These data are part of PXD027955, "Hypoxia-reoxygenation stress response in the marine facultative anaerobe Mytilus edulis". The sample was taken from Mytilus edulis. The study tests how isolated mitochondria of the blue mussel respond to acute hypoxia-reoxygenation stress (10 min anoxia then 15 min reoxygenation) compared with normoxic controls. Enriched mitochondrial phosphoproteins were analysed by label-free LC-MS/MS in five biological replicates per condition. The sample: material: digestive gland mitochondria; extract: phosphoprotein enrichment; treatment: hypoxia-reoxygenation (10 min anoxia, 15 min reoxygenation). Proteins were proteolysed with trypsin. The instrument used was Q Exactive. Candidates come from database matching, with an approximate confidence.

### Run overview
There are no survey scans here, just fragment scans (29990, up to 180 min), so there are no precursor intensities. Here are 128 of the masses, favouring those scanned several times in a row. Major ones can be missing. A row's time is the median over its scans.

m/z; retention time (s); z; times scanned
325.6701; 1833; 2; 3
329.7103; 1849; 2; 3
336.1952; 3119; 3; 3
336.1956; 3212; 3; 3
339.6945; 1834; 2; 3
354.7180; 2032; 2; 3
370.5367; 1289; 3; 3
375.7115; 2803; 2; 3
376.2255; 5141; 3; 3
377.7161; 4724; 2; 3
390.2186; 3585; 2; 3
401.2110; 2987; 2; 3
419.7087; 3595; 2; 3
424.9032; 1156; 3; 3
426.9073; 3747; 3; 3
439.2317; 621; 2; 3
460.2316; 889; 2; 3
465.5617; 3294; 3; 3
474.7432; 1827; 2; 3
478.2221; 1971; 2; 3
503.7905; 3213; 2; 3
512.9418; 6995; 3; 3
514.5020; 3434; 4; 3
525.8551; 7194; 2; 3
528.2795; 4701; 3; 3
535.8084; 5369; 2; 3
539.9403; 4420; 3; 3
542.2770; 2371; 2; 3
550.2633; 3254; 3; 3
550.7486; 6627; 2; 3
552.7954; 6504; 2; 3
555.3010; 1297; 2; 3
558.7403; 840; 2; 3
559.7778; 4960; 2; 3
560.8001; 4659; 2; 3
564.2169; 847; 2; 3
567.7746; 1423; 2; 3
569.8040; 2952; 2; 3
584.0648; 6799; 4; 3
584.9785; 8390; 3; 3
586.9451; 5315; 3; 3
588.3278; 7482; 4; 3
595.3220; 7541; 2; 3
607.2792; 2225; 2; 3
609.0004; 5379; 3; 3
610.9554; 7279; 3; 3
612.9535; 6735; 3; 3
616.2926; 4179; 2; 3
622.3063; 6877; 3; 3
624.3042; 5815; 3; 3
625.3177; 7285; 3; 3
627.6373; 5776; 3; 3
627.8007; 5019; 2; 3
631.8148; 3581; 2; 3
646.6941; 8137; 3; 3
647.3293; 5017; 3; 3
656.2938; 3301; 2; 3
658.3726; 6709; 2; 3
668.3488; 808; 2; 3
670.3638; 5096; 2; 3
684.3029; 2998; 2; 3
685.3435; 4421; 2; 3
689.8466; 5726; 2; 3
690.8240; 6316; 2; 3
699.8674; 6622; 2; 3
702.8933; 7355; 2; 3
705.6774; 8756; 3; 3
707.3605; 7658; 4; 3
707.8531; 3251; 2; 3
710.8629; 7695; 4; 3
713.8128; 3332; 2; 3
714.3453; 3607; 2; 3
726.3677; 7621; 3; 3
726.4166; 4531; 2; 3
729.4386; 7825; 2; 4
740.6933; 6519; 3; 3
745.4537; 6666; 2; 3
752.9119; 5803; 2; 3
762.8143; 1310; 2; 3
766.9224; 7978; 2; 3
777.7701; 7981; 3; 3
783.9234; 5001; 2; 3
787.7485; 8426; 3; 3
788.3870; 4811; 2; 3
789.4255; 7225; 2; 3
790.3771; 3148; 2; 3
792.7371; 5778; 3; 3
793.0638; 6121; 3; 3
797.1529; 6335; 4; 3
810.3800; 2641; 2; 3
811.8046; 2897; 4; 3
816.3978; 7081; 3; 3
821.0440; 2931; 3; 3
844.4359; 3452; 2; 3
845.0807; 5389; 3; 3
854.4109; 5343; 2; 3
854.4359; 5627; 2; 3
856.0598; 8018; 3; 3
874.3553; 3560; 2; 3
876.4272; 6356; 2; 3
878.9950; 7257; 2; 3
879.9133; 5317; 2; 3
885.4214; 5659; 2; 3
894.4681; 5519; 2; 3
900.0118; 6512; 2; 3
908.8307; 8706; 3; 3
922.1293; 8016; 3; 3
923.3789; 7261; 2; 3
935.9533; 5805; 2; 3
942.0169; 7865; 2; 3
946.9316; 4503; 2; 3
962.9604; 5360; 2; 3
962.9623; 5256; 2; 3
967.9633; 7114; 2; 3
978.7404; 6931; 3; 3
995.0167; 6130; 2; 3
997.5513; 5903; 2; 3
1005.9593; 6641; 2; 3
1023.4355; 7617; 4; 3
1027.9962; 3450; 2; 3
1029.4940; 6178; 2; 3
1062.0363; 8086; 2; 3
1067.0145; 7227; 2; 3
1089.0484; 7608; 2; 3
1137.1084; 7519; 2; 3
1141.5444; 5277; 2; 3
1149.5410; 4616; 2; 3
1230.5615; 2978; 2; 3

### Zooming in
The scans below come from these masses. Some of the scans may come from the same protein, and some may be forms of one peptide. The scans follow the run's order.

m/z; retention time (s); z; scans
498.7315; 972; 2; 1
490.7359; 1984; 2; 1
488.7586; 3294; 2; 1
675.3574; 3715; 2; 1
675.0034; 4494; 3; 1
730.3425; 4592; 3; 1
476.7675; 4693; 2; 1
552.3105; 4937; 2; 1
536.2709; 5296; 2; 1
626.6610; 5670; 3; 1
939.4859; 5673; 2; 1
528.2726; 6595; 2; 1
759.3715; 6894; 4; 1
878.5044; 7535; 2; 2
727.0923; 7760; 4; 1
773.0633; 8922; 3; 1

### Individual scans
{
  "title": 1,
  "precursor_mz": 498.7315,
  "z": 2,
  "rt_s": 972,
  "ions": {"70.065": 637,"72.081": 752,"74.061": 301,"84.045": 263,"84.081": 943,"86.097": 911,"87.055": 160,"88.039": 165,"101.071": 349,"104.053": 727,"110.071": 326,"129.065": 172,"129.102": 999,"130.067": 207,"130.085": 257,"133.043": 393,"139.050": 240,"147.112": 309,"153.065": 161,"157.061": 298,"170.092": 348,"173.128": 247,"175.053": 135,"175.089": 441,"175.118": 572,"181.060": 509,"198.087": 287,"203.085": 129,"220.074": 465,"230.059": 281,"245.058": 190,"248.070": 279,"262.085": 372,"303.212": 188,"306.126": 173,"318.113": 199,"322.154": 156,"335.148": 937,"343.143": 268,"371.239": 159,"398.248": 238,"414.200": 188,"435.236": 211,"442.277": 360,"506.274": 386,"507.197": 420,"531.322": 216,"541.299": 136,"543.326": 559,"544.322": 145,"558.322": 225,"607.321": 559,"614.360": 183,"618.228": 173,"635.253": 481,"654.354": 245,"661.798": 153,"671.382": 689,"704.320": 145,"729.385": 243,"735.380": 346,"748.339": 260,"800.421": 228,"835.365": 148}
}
Top candidate: NM(+15.99)QTALM(+15.99)R
Confidence: firm
From: ABC-type glutathione-S-conjugate transporter (MEDL_58074, A0A8S3UR05)
Fragment assignments:
86.10	L/I immonium
104.05	M immonium
671.38	y6-64
175.12	y1
543.33	y5-64
607.32	y5
506.27	y4
262.09	b2
442.28	y4-64
101.07	Q immonium
735.38	y6
74.06	T immonium
198.09	b2-64
84.05	Q-17 immonium
435.24	y3
245.06	b2-17
87.06	a1
371.24	y3-64
322.15	y2

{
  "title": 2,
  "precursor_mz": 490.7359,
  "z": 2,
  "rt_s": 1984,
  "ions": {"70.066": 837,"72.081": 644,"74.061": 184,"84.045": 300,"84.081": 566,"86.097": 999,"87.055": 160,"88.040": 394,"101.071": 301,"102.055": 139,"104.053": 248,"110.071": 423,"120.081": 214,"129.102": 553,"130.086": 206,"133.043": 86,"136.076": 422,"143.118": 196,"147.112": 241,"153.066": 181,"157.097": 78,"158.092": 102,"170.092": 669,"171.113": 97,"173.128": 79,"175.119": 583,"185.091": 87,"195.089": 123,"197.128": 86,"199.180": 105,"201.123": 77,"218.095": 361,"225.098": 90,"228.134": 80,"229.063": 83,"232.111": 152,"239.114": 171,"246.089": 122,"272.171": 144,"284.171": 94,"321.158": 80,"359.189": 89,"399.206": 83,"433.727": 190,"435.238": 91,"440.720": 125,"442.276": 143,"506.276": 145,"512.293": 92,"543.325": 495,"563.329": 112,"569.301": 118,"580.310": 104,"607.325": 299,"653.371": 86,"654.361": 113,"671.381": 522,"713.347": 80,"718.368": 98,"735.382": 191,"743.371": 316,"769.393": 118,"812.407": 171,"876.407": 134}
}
Compared with scan 1, the neutral mass is about 15.99 Da lighter. Recurring here: scan 1's y1, y3, y4, y5 and y6. Moved by the same mass: scan 1's b2 to 246.09.
Top candidate: NMQTALM(+15.99)R
Confidence: firm
From: ABC-type glutathione-S-conjugate transporter (MEDL_58074, A0A8S3UR05)
Fragment assignments:
86.10	L/I immonium
175.12	y1
671.38	y6-64
543.33	y5-64
218.10	a2
101.07	Q immonium
84.05	Q-17 immonium
607.33	y5
104.05	M immonium
735.38	y6
74.06	T immonium
87.06	a1
506.28	y4
442.28	y4-64
246.09	b2
158.09	y1-17
435.24	y3
359.19	y6-18^2
229.06	b2-17

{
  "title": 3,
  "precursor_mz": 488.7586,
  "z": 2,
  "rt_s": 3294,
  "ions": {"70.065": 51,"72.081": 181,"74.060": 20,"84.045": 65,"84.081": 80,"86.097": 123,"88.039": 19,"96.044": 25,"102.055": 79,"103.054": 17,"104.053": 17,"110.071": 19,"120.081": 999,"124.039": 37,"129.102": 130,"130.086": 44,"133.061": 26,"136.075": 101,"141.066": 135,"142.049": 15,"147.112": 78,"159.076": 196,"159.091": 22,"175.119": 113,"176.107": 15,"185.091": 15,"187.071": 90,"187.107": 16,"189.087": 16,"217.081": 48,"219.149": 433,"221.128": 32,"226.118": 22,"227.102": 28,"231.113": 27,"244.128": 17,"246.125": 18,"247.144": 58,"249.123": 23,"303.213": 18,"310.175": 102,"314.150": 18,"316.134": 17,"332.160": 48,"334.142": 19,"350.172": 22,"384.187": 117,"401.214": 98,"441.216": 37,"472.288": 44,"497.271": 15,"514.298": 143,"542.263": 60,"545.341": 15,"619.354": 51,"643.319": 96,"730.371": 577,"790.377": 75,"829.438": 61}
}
Top candidate: FVSELPER
Confidence: firm
From: ABC-type glutathione-S-conjugate transporter (MEDL_58074, A0A8S3UR05)
Fragment assignments:
120.08	F immonium
730.37	y6
219.15	a2
72.08	V immonium
514.30	y4
86.10	L/I immonium
384.19	y3-17
175.12	y1
401.21	y3
102.06	E immonium
84.05	E-18 immonium
829.44	y7
247.14	b2
70.07	P immonium
217.08	int. SE
227.10	int. PE
187.11	int. VS
189.09	int. SE-28
497.27	y4-17

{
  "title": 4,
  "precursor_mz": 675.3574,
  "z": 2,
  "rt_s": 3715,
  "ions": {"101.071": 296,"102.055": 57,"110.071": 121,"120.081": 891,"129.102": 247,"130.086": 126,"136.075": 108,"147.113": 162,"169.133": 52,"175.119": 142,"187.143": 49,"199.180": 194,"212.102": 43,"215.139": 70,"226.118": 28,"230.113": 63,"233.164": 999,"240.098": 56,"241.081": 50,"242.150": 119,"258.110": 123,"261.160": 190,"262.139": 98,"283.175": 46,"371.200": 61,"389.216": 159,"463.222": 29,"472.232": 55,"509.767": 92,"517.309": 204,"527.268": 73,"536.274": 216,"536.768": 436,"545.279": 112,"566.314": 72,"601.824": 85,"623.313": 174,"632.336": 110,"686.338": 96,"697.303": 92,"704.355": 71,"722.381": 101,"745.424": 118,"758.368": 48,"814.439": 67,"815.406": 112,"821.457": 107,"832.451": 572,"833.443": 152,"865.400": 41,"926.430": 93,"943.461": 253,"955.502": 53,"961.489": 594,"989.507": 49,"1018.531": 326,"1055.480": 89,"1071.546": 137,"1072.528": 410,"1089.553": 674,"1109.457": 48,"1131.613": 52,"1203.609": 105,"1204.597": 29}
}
Top candidate: FIQESLDRVDK
Confidence: firm
From: ABC-type glutathione-S-conjugate transporter (MEDL_58074, A0A8S3UR05)
Fragment assignments:
233.16	a2
120.08	F immonium
1089.55	y9
961.49	y8
832.45	y7
536.77	y9-17^2
1072.53	y9-17
101.07	Q immonium
129.10	y1-18
536.27	b9-17^2
517.31	y4
261.16	b2
147.11	y1
389.22	b3
1071.55	b9-17
130.09	y1-17
258.11	int. QE
242.15	int. IQ
745.42	y6
545.28	y9^2
632.34	y5
1203.61	b10
262.14	y2
601.82	y10^2
814.44	y7-18
230.11	int. QE-28
102.06	E immonium
240.10	int. QE-18
989.51	b8

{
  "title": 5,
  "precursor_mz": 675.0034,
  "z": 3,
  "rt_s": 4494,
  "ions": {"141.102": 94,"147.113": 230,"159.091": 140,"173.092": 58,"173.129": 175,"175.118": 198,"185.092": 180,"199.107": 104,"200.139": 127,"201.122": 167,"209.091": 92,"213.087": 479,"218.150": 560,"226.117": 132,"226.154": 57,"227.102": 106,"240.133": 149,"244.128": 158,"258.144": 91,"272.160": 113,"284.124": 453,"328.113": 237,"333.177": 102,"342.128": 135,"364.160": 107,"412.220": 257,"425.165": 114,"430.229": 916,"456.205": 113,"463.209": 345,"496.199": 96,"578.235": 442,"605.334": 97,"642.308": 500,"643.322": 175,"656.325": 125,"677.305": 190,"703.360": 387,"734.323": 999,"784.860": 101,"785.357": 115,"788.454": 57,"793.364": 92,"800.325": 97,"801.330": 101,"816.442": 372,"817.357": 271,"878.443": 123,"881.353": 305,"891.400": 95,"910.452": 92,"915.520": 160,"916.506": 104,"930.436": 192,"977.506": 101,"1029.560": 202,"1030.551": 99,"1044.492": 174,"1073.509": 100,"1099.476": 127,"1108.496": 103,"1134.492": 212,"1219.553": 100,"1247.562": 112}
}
Top candidate: KTSTVGEIVNLM(+15.99)GVDC(+57.02)QR
Confidence: firm
From: ABC-type glutathione-S-conjugate transporter (MEDL_58074, A0A8S3UR05)
Fragment assignments:
734.32	y6
578.24	y4
703.36	b7
816.44	b8
463.21	y3
881.35	y7
817.36	y7-64
1029.56	b10
175.12	y1
677.31	y5
1044.49	y9-64
915.52	b9
240.13	int. TVG-18
1108.50	y9
258.14	int. TVG
788.45	a8

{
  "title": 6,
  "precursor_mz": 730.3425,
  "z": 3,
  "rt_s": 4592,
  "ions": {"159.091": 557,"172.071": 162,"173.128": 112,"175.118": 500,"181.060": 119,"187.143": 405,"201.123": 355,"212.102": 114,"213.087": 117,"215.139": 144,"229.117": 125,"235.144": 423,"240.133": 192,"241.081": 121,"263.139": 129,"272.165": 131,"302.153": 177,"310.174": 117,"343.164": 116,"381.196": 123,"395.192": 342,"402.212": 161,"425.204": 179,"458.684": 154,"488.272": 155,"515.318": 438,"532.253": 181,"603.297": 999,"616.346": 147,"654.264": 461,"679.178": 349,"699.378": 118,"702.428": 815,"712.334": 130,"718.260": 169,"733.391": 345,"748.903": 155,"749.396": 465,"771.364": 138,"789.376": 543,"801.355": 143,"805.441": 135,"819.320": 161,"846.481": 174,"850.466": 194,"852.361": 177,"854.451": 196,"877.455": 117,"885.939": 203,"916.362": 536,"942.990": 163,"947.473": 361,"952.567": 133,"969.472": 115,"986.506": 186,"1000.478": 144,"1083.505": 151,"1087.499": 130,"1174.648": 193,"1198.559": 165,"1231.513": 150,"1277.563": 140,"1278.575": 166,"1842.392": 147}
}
Top candidate: RPPHDWPNTGAC(+57.02)NFIDYK as its M+1 isotope
Confidence: good
From: ABC-type glutathione-S-conjugate transporter (MEDL_58074, A0A8S3UR05)
Fragment assignments:
603.30	b5
159.09	W immonium
789.38	b6
395.19	b6^2
425.20	y3
302.15	b5^2
488.27	b4
1083.51	b9-18
1000.48	b8
771.36	b6-18
1087.50	y9
310.17	y2

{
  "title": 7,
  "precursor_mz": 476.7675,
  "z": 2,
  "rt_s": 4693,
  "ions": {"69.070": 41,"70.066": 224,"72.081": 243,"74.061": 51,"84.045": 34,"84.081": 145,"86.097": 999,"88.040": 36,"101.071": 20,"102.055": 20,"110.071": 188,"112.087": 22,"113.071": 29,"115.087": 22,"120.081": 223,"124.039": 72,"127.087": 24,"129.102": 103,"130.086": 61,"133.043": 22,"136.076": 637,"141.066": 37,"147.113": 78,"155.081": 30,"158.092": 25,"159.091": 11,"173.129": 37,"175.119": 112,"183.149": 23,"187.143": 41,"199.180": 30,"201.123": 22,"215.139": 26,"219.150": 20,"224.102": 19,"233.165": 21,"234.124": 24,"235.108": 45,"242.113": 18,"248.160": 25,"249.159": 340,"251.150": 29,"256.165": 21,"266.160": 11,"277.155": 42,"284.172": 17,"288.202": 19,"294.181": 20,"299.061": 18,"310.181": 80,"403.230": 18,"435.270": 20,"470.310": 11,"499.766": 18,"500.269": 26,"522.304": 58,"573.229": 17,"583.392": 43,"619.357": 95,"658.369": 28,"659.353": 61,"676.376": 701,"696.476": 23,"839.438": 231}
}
Top candidate: IYGPSFLR
Confidence: firm
From: ABC-type glutathione-S-conjugate transporter (MEDL_58074, A0A8S3UR05)
Fragment assignments:
86.10	L/I immonium
676.38	y6
136.08	Y immonium
249.16	a2
839.44	y7
70.07	P immonium
120.08	F immonium
175.12	y1
619.36	y5
310.18	y5^2
659.35	y6-17
522.30	y4
235.11	int. SF
277.16	b2
155.08	int. GP
658.37	y6-18
158.09	y1-17
127.09	int. GP-28
112.09	R-17 immonium
435.27	y3
288.20	y2
224.10	int. GPS-18
242.11	int. GPS

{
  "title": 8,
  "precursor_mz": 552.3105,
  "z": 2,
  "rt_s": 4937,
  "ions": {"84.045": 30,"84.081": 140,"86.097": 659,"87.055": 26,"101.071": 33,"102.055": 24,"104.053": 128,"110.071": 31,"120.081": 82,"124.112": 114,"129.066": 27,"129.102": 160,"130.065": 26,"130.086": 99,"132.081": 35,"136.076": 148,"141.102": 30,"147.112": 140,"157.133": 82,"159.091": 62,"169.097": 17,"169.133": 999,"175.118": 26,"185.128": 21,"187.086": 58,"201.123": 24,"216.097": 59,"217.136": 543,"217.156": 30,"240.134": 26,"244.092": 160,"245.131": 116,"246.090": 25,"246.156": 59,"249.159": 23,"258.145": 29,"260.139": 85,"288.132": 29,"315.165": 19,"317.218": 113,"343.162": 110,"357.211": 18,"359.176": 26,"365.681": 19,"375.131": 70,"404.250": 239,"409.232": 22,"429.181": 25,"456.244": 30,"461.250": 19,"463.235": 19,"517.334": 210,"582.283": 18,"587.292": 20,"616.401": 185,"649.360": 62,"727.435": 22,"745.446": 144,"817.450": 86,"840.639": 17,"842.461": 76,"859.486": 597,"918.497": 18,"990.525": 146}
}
Top candidate: LMNEVLSGIK
Confidence: firm
From: ABC-type glutathione-S-conjugate transporter (MEDL_58074, A0A8S3UR05)
Fragment assignments:
86.10	L/I immonium
859.49	y8
217.14	a2
404.25	y4
517.33	y5
616.40	y6
129.10	y1-18
244.09	int. NE
990.53	y9
745.45	y7
84.08	K-17 immonium
147.11	y1
104.05	M immonium
245.13	b2
317.22	y3
343.16	int. NEV
130.09	y1-17
842.46	y8-17
375.13	int. MNE
216.10	int. NE-28
456.24	int. NEVL
84.05	E-18 immonium
258.15	int. LSG
87.06	N immonium
359.18	b3
240.13	int. LSG-18
246.09	int. MN
201.12	int. LS
102.06	E immonium
727.44	y7-18
587.29	b5
357.21	int. VLSG

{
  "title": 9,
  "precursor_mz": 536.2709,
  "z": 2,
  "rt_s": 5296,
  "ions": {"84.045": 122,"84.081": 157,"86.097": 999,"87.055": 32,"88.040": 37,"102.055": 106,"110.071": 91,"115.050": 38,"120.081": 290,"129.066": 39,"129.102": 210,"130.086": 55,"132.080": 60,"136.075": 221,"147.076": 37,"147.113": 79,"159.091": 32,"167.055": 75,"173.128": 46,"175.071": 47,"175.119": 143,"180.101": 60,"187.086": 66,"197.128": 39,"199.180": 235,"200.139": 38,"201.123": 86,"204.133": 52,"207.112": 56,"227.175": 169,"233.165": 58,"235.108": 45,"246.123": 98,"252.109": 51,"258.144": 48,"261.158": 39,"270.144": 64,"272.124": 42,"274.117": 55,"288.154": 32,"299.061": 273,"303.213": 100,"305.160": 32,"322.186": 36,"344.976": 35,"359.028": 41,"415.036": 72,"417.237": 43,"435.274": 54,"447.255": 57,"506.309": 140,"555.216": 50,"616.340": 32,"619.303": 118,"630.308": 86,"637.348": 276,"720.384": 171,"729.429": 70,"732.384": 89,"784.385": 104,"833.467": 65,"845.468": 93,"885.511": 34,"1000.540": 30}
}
Top candidate: SSLM(+15.99)MALFR
Confidence: firm
From: ABC-type glutathione-S-conjugate transporter (MEDL_58074, A0A8S3UR05)
Fragment assignments:
86.10	L/I immonium
120.08	F immonium
637.35	y5
720.38	y6-64
175.12	y1
506.31	y4
784.39	y6
833.47	y7-64
270.14	b3-18
435.27	y3
175.07	b2
147.08	a2
322.19	y2
288.15	b3
305.16	y2-17
Probably mixed in: SWYAVDGVLTPDKR (3+, m/z 536.28): b2 274.12, y2 303.21, y5 616.34, y6 729.43, y8 885.51, y9 1000.54

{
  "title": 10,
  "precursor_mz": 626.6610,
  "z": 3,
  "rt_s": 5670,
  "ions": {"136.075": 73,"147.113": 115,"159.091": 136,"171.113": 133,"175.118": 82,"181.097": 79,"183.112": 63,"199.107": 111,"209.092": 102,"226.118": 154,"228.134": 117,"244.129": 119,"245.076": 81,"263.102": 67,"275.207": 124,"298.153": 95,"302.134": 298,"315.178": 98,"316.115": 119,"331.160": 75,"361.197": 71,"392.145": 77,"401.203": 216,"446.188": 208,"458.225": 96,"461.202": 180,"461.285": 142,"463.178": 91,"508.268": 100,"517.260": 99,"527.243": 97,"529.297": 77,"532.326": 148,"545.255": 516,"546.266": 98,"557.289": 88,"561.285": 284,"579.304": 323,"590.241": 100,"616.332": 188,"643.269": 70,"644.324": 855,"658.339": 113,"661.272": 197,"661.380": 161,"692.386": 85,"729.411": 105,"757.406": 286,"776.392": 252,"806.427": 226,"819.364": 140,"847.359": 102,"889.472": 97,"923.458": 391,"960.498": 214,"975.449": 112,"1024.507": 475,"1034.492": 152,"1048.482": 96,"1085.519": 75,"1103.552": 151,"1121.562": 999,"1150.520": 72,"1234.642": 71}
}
Top candidate: DKSDVVIPTFDEAWKK
Confidence: firm
From: ABC-type glutathione-S-conjugate transporter (MEDL_58074, A0A8S3UR05)
Fragment assignments:
1121.56	y9
644.32	b6
545.26	b5
1024.51	y8
923.46	y7
302.13	int. SDV
757.41	b7
561.29	y9^2
776.39	y6
401.20	int. SDVV
446.19	b4
616.33	a6
461.20	int. PTFD
226.12	b2-18
1103.55	y9-18
532.33	y4
461.29	y3
159.09	W immonium
171.11	int. PT-28
275.21	y2
316.12	int. DEA
244.13	b2
147.11	y1
199.11	int. PT
729.41	a7
590.24	int. PTFDE
517.26	a5
315.18	int. WK
527.24	b5-18
463.18	int. FDEA
245.08	int. DE
181.10	int. PT-18
392.15	int. FDE
331.16	b3
1234.64	y10
263.10	int. FD

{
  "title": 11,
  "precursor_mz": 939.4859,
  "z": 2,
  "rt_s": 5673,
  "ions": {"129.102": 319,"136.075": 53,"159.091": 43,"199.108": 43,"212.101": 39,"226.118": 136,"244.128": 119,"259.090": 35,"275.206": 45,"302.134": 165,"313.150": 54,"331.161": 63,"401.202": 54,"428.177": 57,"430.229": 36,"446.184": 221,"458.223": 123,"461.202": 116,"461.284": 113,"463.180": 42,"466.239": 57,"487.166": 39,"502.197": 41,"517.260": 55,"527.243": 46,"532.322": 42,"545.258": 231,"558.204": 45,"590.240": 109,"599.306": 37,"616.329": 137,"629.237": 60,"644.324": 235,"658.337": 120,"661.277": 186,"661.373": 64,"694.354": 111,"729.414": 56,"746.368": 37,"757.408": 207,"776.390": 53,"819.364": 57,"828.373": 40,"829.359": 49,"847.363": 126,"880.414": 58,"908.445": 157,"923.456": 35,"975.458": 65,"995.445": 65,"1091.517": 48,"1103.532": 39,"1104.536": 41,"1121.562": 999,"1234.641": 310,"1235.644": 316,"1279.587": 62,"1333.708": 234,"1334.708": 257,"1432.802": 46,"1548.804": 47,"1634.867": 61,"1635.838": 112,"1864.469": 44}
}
Same neutral mass as scan 10, at another charge and at about the same time. Shared peaks include that scan's b7, y2, y3, y4, y6, y7, y9 and y10.
Top candidate: DKSDVVIPTFDEAWKK
Confidence: firm
From: ABC-type glutathione-S-conjugate transporter (MEDL_58074, A0A8S3UR05)
Fragment assignments:
1121.56	y9
129.10	y1-18
1235.64	y10 M+1
1234.64	y10
1334.71	y11 M+1
644.32	b6
1333.71	y11
545.26	b5
446.18	b4
757.41	b7
661.28	int. PTFDEA
302.13	int. SDV
616.33	a6
226.12	b2-18
244.13	b2
461.20	int. PTFD
461.28	y3
590.24	int. PTFDE
661.37	y5
331.16	b3
1634.87	y14
428.18	b4-18
729.41	a7
517.26	a5
313.15	b3-18
401.20	int. SDVV
776.39	y6
1432.80	y12
527.24	b5-18
275.21	y2
199.11	int. PT
159.09	W immonium
463.18	int. FDEA
532.32	y4
1104.54	y9-17
1103.53	y9-18
430.23	int. KSDV
923.46	y7

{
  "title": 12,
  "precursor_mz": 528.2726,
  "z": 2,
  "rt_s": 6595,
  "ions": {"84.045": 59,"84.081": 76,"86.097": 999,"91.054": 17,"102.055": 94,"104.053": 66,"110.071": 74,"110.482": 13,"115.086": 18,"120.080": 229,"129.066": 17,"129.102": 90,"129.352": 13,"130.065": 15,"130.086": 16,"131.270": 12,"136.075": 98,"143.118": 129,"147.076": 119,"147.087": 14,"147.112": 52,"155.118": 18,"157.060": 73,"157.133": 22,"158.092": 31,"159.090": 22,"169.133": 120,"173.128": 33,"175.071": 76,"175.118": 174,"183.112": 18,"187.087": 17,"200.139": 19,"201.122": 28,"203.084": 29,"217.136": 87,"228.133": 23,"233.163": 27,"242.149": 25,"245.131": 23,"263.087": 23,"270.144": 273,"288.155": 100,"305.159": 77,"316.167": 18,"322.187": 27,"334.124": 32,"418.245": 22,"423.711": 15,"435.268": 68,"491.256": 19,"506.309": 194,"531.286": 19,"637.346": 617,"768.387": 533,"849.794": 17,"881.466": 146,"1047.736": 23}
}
Against scan 9, this peptide measures about 16.00 Da lighter. The peaks in common include scan 9's b2, b3, y1, y2, y3, y4 and y5. Moved by the same mass: that scan's y6 to 768.39.
Top candidate: SSLMMALFR
Confidence: firm
From: ABC-type glutathione-S-conjugate transporter (MEDL_58074, A0A8S3UR05)
Fragment assignments:
86.10	L/I immonium
637.35	y5
768.39	y6
270.14	b3-18
120.08	F immonium
506.31	y4
175.12	y1
881.47	y7
147.08	a2
288.16	b3
217.14	int. LM-28
305.16	y2-17
175.07	b2
157.06	b2-18
435.27	y3
104.05	M immonium
173.13	int. SL-28
334.12	int. MMA
158.09	y1-17
203.08	int. MA
201.12	int. SL
322.19	y2
245.13	int. LM
263.09	int. MM
418.25	y3-17
316.17	int. MAL
183.11	int. SL-18

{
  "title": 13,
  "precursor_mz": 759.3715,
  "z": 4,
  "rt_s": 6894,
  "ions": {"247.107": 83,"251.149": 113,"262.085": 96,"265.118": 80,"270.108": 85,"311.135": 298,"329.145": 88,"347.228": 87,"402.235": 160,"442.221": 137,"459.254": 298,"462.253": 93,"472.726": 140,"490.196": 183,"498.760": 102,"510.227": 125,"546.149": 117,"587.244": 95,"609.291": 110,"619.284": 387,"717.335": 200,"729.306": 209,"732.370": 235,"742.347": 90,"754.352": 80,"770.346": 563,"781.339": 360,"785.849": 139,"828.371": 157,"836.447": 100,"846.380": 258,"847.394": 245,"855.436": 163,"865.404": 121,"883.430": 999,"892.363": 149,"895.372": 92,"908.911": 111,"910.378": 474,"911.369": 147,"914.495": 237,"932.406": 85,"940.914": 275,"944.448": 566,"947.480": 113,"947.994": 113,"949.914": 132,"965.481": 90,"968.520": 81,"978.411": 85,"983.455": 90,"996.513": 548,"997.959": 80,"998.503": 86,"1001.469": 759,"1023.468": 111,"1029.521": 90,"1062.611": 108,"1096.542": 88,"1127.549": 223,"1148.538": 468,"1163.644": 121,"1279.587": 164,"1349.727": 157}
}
Top candidate: M(+15.99)NLDPFDQYTDSQIWTSLEHAHLKK as its M+1 isotope
Confidence: fair
From: ABC-type glutathione-S-conjugate transporter (MEDL_58074, A0A8S3UR05), if the peptide is right
Fragment assignments:
490.20	b4
1349.73	y11
1163.64	y10
947.48	y16^2
1062.61	y9
262.09	b2
587.24	b5

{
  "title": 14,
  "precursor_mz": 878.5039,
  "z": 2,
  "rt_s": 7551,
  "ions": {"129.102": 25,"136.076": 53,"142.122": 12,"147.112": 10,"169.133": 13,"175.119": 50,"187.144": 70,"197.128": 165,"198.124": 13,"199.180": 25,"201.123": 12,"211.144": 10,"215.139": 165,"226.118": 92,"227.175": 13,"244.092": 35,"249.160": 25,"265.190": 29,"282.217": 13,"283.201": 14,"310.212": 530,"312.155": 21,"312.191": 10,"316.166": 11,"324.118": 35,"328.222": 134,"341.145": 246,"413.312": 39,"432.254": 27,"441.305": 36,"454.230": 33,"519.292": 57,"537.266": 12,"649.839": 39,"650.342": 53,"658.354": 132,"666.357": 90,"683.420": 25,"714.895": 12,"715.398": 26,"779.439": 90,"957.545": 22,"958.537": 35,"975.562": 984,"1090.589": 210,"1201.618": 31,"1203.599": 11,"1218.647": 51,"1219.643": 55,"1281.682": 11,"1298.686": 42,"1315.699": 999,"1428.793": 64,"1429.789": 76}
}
Top candidate: LTILPQDPVLFSGSLR
Confidence: fair
Alternatives: ITIIPQDPVLFSGSLR, speculative
From: ABC-type glutathione-S-conjugate transporter (MEDL_58074, A0A8S3UR05)
Fragment assignments under the best match:
1315.70	y12
975.56	y9
310.21	b3-18
341.15	int. PQD
1090.59	y10
215.14	b2
197.13	b2-18
328.22	b3
658.35	y12^2
226.12	int. PQ
666.36	y6
779.44	y7
1429.79	y13 M+1
187.14	a2
1428.79	y13
519.29	y5
1219.64	y11 M+1
650.34	y12-17^2 M+1
1218.65	y11
175.12	y1
649.84	y12-17^2
413.31	a4
441.31	b4
958.54	y9-17
244.09	int. QD
454.23	int. LPQD
1201.62	y11-17
432.25	y4
199.18	int. IL-28
957.55	y9-18
312.16	int. DPV
227.18	int. IL
198.12	int. PQ-28
537.27	int. PQDPV
714.90	y13^2
201.12	int. SL
211.14	int. LP

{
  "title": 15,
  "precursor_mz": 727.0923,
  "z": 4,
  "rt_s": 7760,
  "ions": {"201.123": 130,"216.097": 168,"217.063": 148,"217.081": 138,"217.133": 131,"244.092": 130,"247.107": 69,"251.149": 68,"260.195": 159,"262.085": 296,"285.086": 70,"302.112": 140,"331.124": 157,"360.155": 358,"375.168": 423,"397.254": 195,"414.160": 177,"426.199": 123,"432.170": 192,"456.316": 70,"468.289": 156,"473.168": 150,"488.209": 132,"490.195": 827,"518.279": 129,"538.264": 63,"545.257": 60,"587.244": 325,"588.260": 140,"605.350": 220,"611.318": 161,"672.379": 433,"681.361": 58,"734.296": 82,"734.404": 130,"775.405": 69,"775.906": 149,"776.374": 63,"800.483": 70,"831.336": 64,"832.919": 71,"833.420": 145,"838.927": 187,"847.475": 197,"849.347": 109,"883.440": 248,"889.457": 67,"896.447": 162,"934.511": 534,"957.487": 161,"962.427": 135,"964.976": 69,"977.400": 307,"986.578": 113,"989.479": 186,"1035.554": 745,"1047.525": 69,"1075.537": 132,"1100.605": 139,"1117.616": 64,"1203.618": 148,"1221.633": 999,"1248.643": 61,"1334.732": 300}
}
Top candidate: M(+15.99)NLDPFDQYTDSQIWTSLEHAHLK
Confidence: firm
From: ABC-type glutathione-S-conjugate transporter (MEDL_58074, A0A8S3UR05)
Fragment assignments:
1221.63	y10
490.20	b4
1035.55	y9
934.51	y8
375.17	b3
360.16	int. DPF
587.24	b5
977.40	b8
1334.73	y11
262.09	b2
883.44	y15^2
605.35	y5
847.48	y7
397.25	y3
432.17	int. TDSQ
216.10	int. SQ
611.32	y10^2
260.20	y2
331.12	int. DSQ
468.29	y4
473.17	b4-17
1203.62	y10-18
217.08	int. TD
488.21	int. PFDQ
244.09	int. DQ
201.12	int. SL
518.28	y9^2
426.20	b4-64
849.35	b7
832.92	y14^2
775.41	y13^2
964.98	y16^2
251.15	int. HL
831.34	b7-18

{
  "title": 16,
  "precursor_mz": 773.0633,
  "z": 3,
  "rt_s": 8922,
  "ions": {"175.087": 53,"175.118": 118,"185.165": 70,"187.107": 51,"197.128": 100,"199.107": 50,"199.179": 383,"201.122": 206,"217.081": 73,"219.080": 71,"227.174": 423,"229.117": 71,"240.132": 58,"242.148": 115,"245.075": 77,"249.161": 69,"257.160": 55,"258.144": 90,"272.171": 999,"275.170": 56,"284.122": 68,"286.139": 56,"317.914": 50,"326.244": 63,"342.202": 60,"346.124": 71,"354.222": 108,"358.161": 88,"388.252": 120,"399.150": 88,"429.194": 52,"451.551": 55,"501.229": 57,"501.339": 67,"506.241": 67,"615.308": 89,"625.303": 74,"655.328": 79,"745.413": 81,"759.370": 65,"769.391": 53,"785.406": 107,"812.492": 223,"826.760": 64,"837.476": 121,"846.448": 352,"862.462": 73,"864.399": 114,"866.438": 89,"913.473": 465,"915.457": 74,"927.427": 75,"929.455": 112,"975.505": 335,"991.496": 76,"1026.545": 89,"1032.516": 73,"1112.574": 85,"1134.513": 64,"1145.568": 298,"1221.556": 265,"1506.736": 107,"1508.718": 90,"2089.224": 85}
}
Top candidate: ILVLDEATAAVDMETDELIQK
Confidence: good
From: ABC-type glutathione-S-conjugate transporter (MEDL_58074, A0A8S3UR05)
Fragment assignments:
227.17	b2
199.18	a2
846.45	y7
975.51	y8
1221.56	y10
837.48	b8-18
388.25	y3
242.15	int. AAV
258.14	y2-17
358.16	int. LDE
745.41	y6
346.12	int. ETD
501.34	y4
326.24	b3
286.14	int. AVD
275.17	y2
257.16	y2-18
429.19	int. LDEA

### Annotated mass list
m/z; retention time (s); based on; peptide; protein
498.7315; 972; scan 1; NM(+15.99)QTALM(+15.99)R; ABC-type glutathione-S-conjugate transporter (A0A8S3UR05)
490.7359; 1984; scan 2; NMQTALM(+15.99)R; ABC-type glutathione-S-conjugate transporter (A0A8S3UR05)
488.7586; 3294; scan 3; FVSELPER; ABC-type glutathione-S-conjugate transporter (A0A8S3UR05)
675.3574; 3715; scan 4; FIQESLDRVDK; ABC-type glutathione-S-conjugate transporter (A0A8S3UR05)
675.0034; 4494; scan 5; KTSTVGEIVNLM(+15.99)GVDC(+57.02)QR; ABC-type glutathione-S-conjugate transporter (A0A8S3UR05)
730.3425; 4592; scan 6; RPPHDWPNTGAC(+57.02)NFIDYK as its M+1 isotope; ABC-type glutathione-S-conjugate transporter (A0A8S3UR05)
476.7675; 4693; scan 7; IYGPSFLR; ABC-type glutathione-S-conjugate transporter (A0A8S3UR05)
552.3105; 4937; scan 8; LMNEVLSGIK; ABC-type glutathione-S-conjugate transporter (A0A8S3UR05)
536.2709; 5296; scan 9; SSLM(+15.99)MALFR; ABC-type glutathione-S-conjugate transporter (A0A8S3UR05)
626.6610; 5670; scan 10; DKSDVVIPTFDEAWKK; ABC-type glutathione-S-conjugate transporter (A0A8S3UR05)
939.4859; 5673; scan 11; DKSDVVIPTFDEAWKK; ABC-type glutathione-S-conjugate transporter (A0A8S3UR05)
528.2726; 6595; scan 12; SSLMMALFR; ABC-type glutathione-S-conjugate transporter (A0A8S3UR05)
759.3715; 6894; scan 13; M(+15.99)NLDPFDQYTDSQIWTSLEHAHLKK as its M+1 isotope (uncertain); ABC-type glutathione-S-conjugate transporter (A0A8S3UR05), if the peptide is right
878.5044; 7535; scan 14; LTILPQDPVLFSGSLR (I or L uncertain); ABC-type glutathione-S-conjugate transporter (A0A8S3UR05)
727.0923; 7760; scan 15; M(+15.99)NLDPFDQYTDSQIWTSLEHAHLK; ABC-type glutathione-S-conjugate transporter (A0A8S3UR05)
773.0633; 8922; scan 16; ILVLDEATAAVDMETDELIQK; ABC-type glutathione-S-conjugate transporter (A0A8S3UR05)

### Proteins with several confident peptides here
- Scans 1, 2, 3, 4, 5, 6, 7, 8, 9, 10, 11, 12, 14, 15 and 16: 12 peptides of ABC-type glutathione-S-conjugate transporter (MEDL_58074, A0A8S3UR05). These scans cover residues 157-172, 236-243, 338-355, 411-418, 426-435, 1141-1151, 1247-1264, 1299-1307, 1531-1570, 1572-1579 and 1611-1631 of its 1942 residues. Scan 13 may belong here too.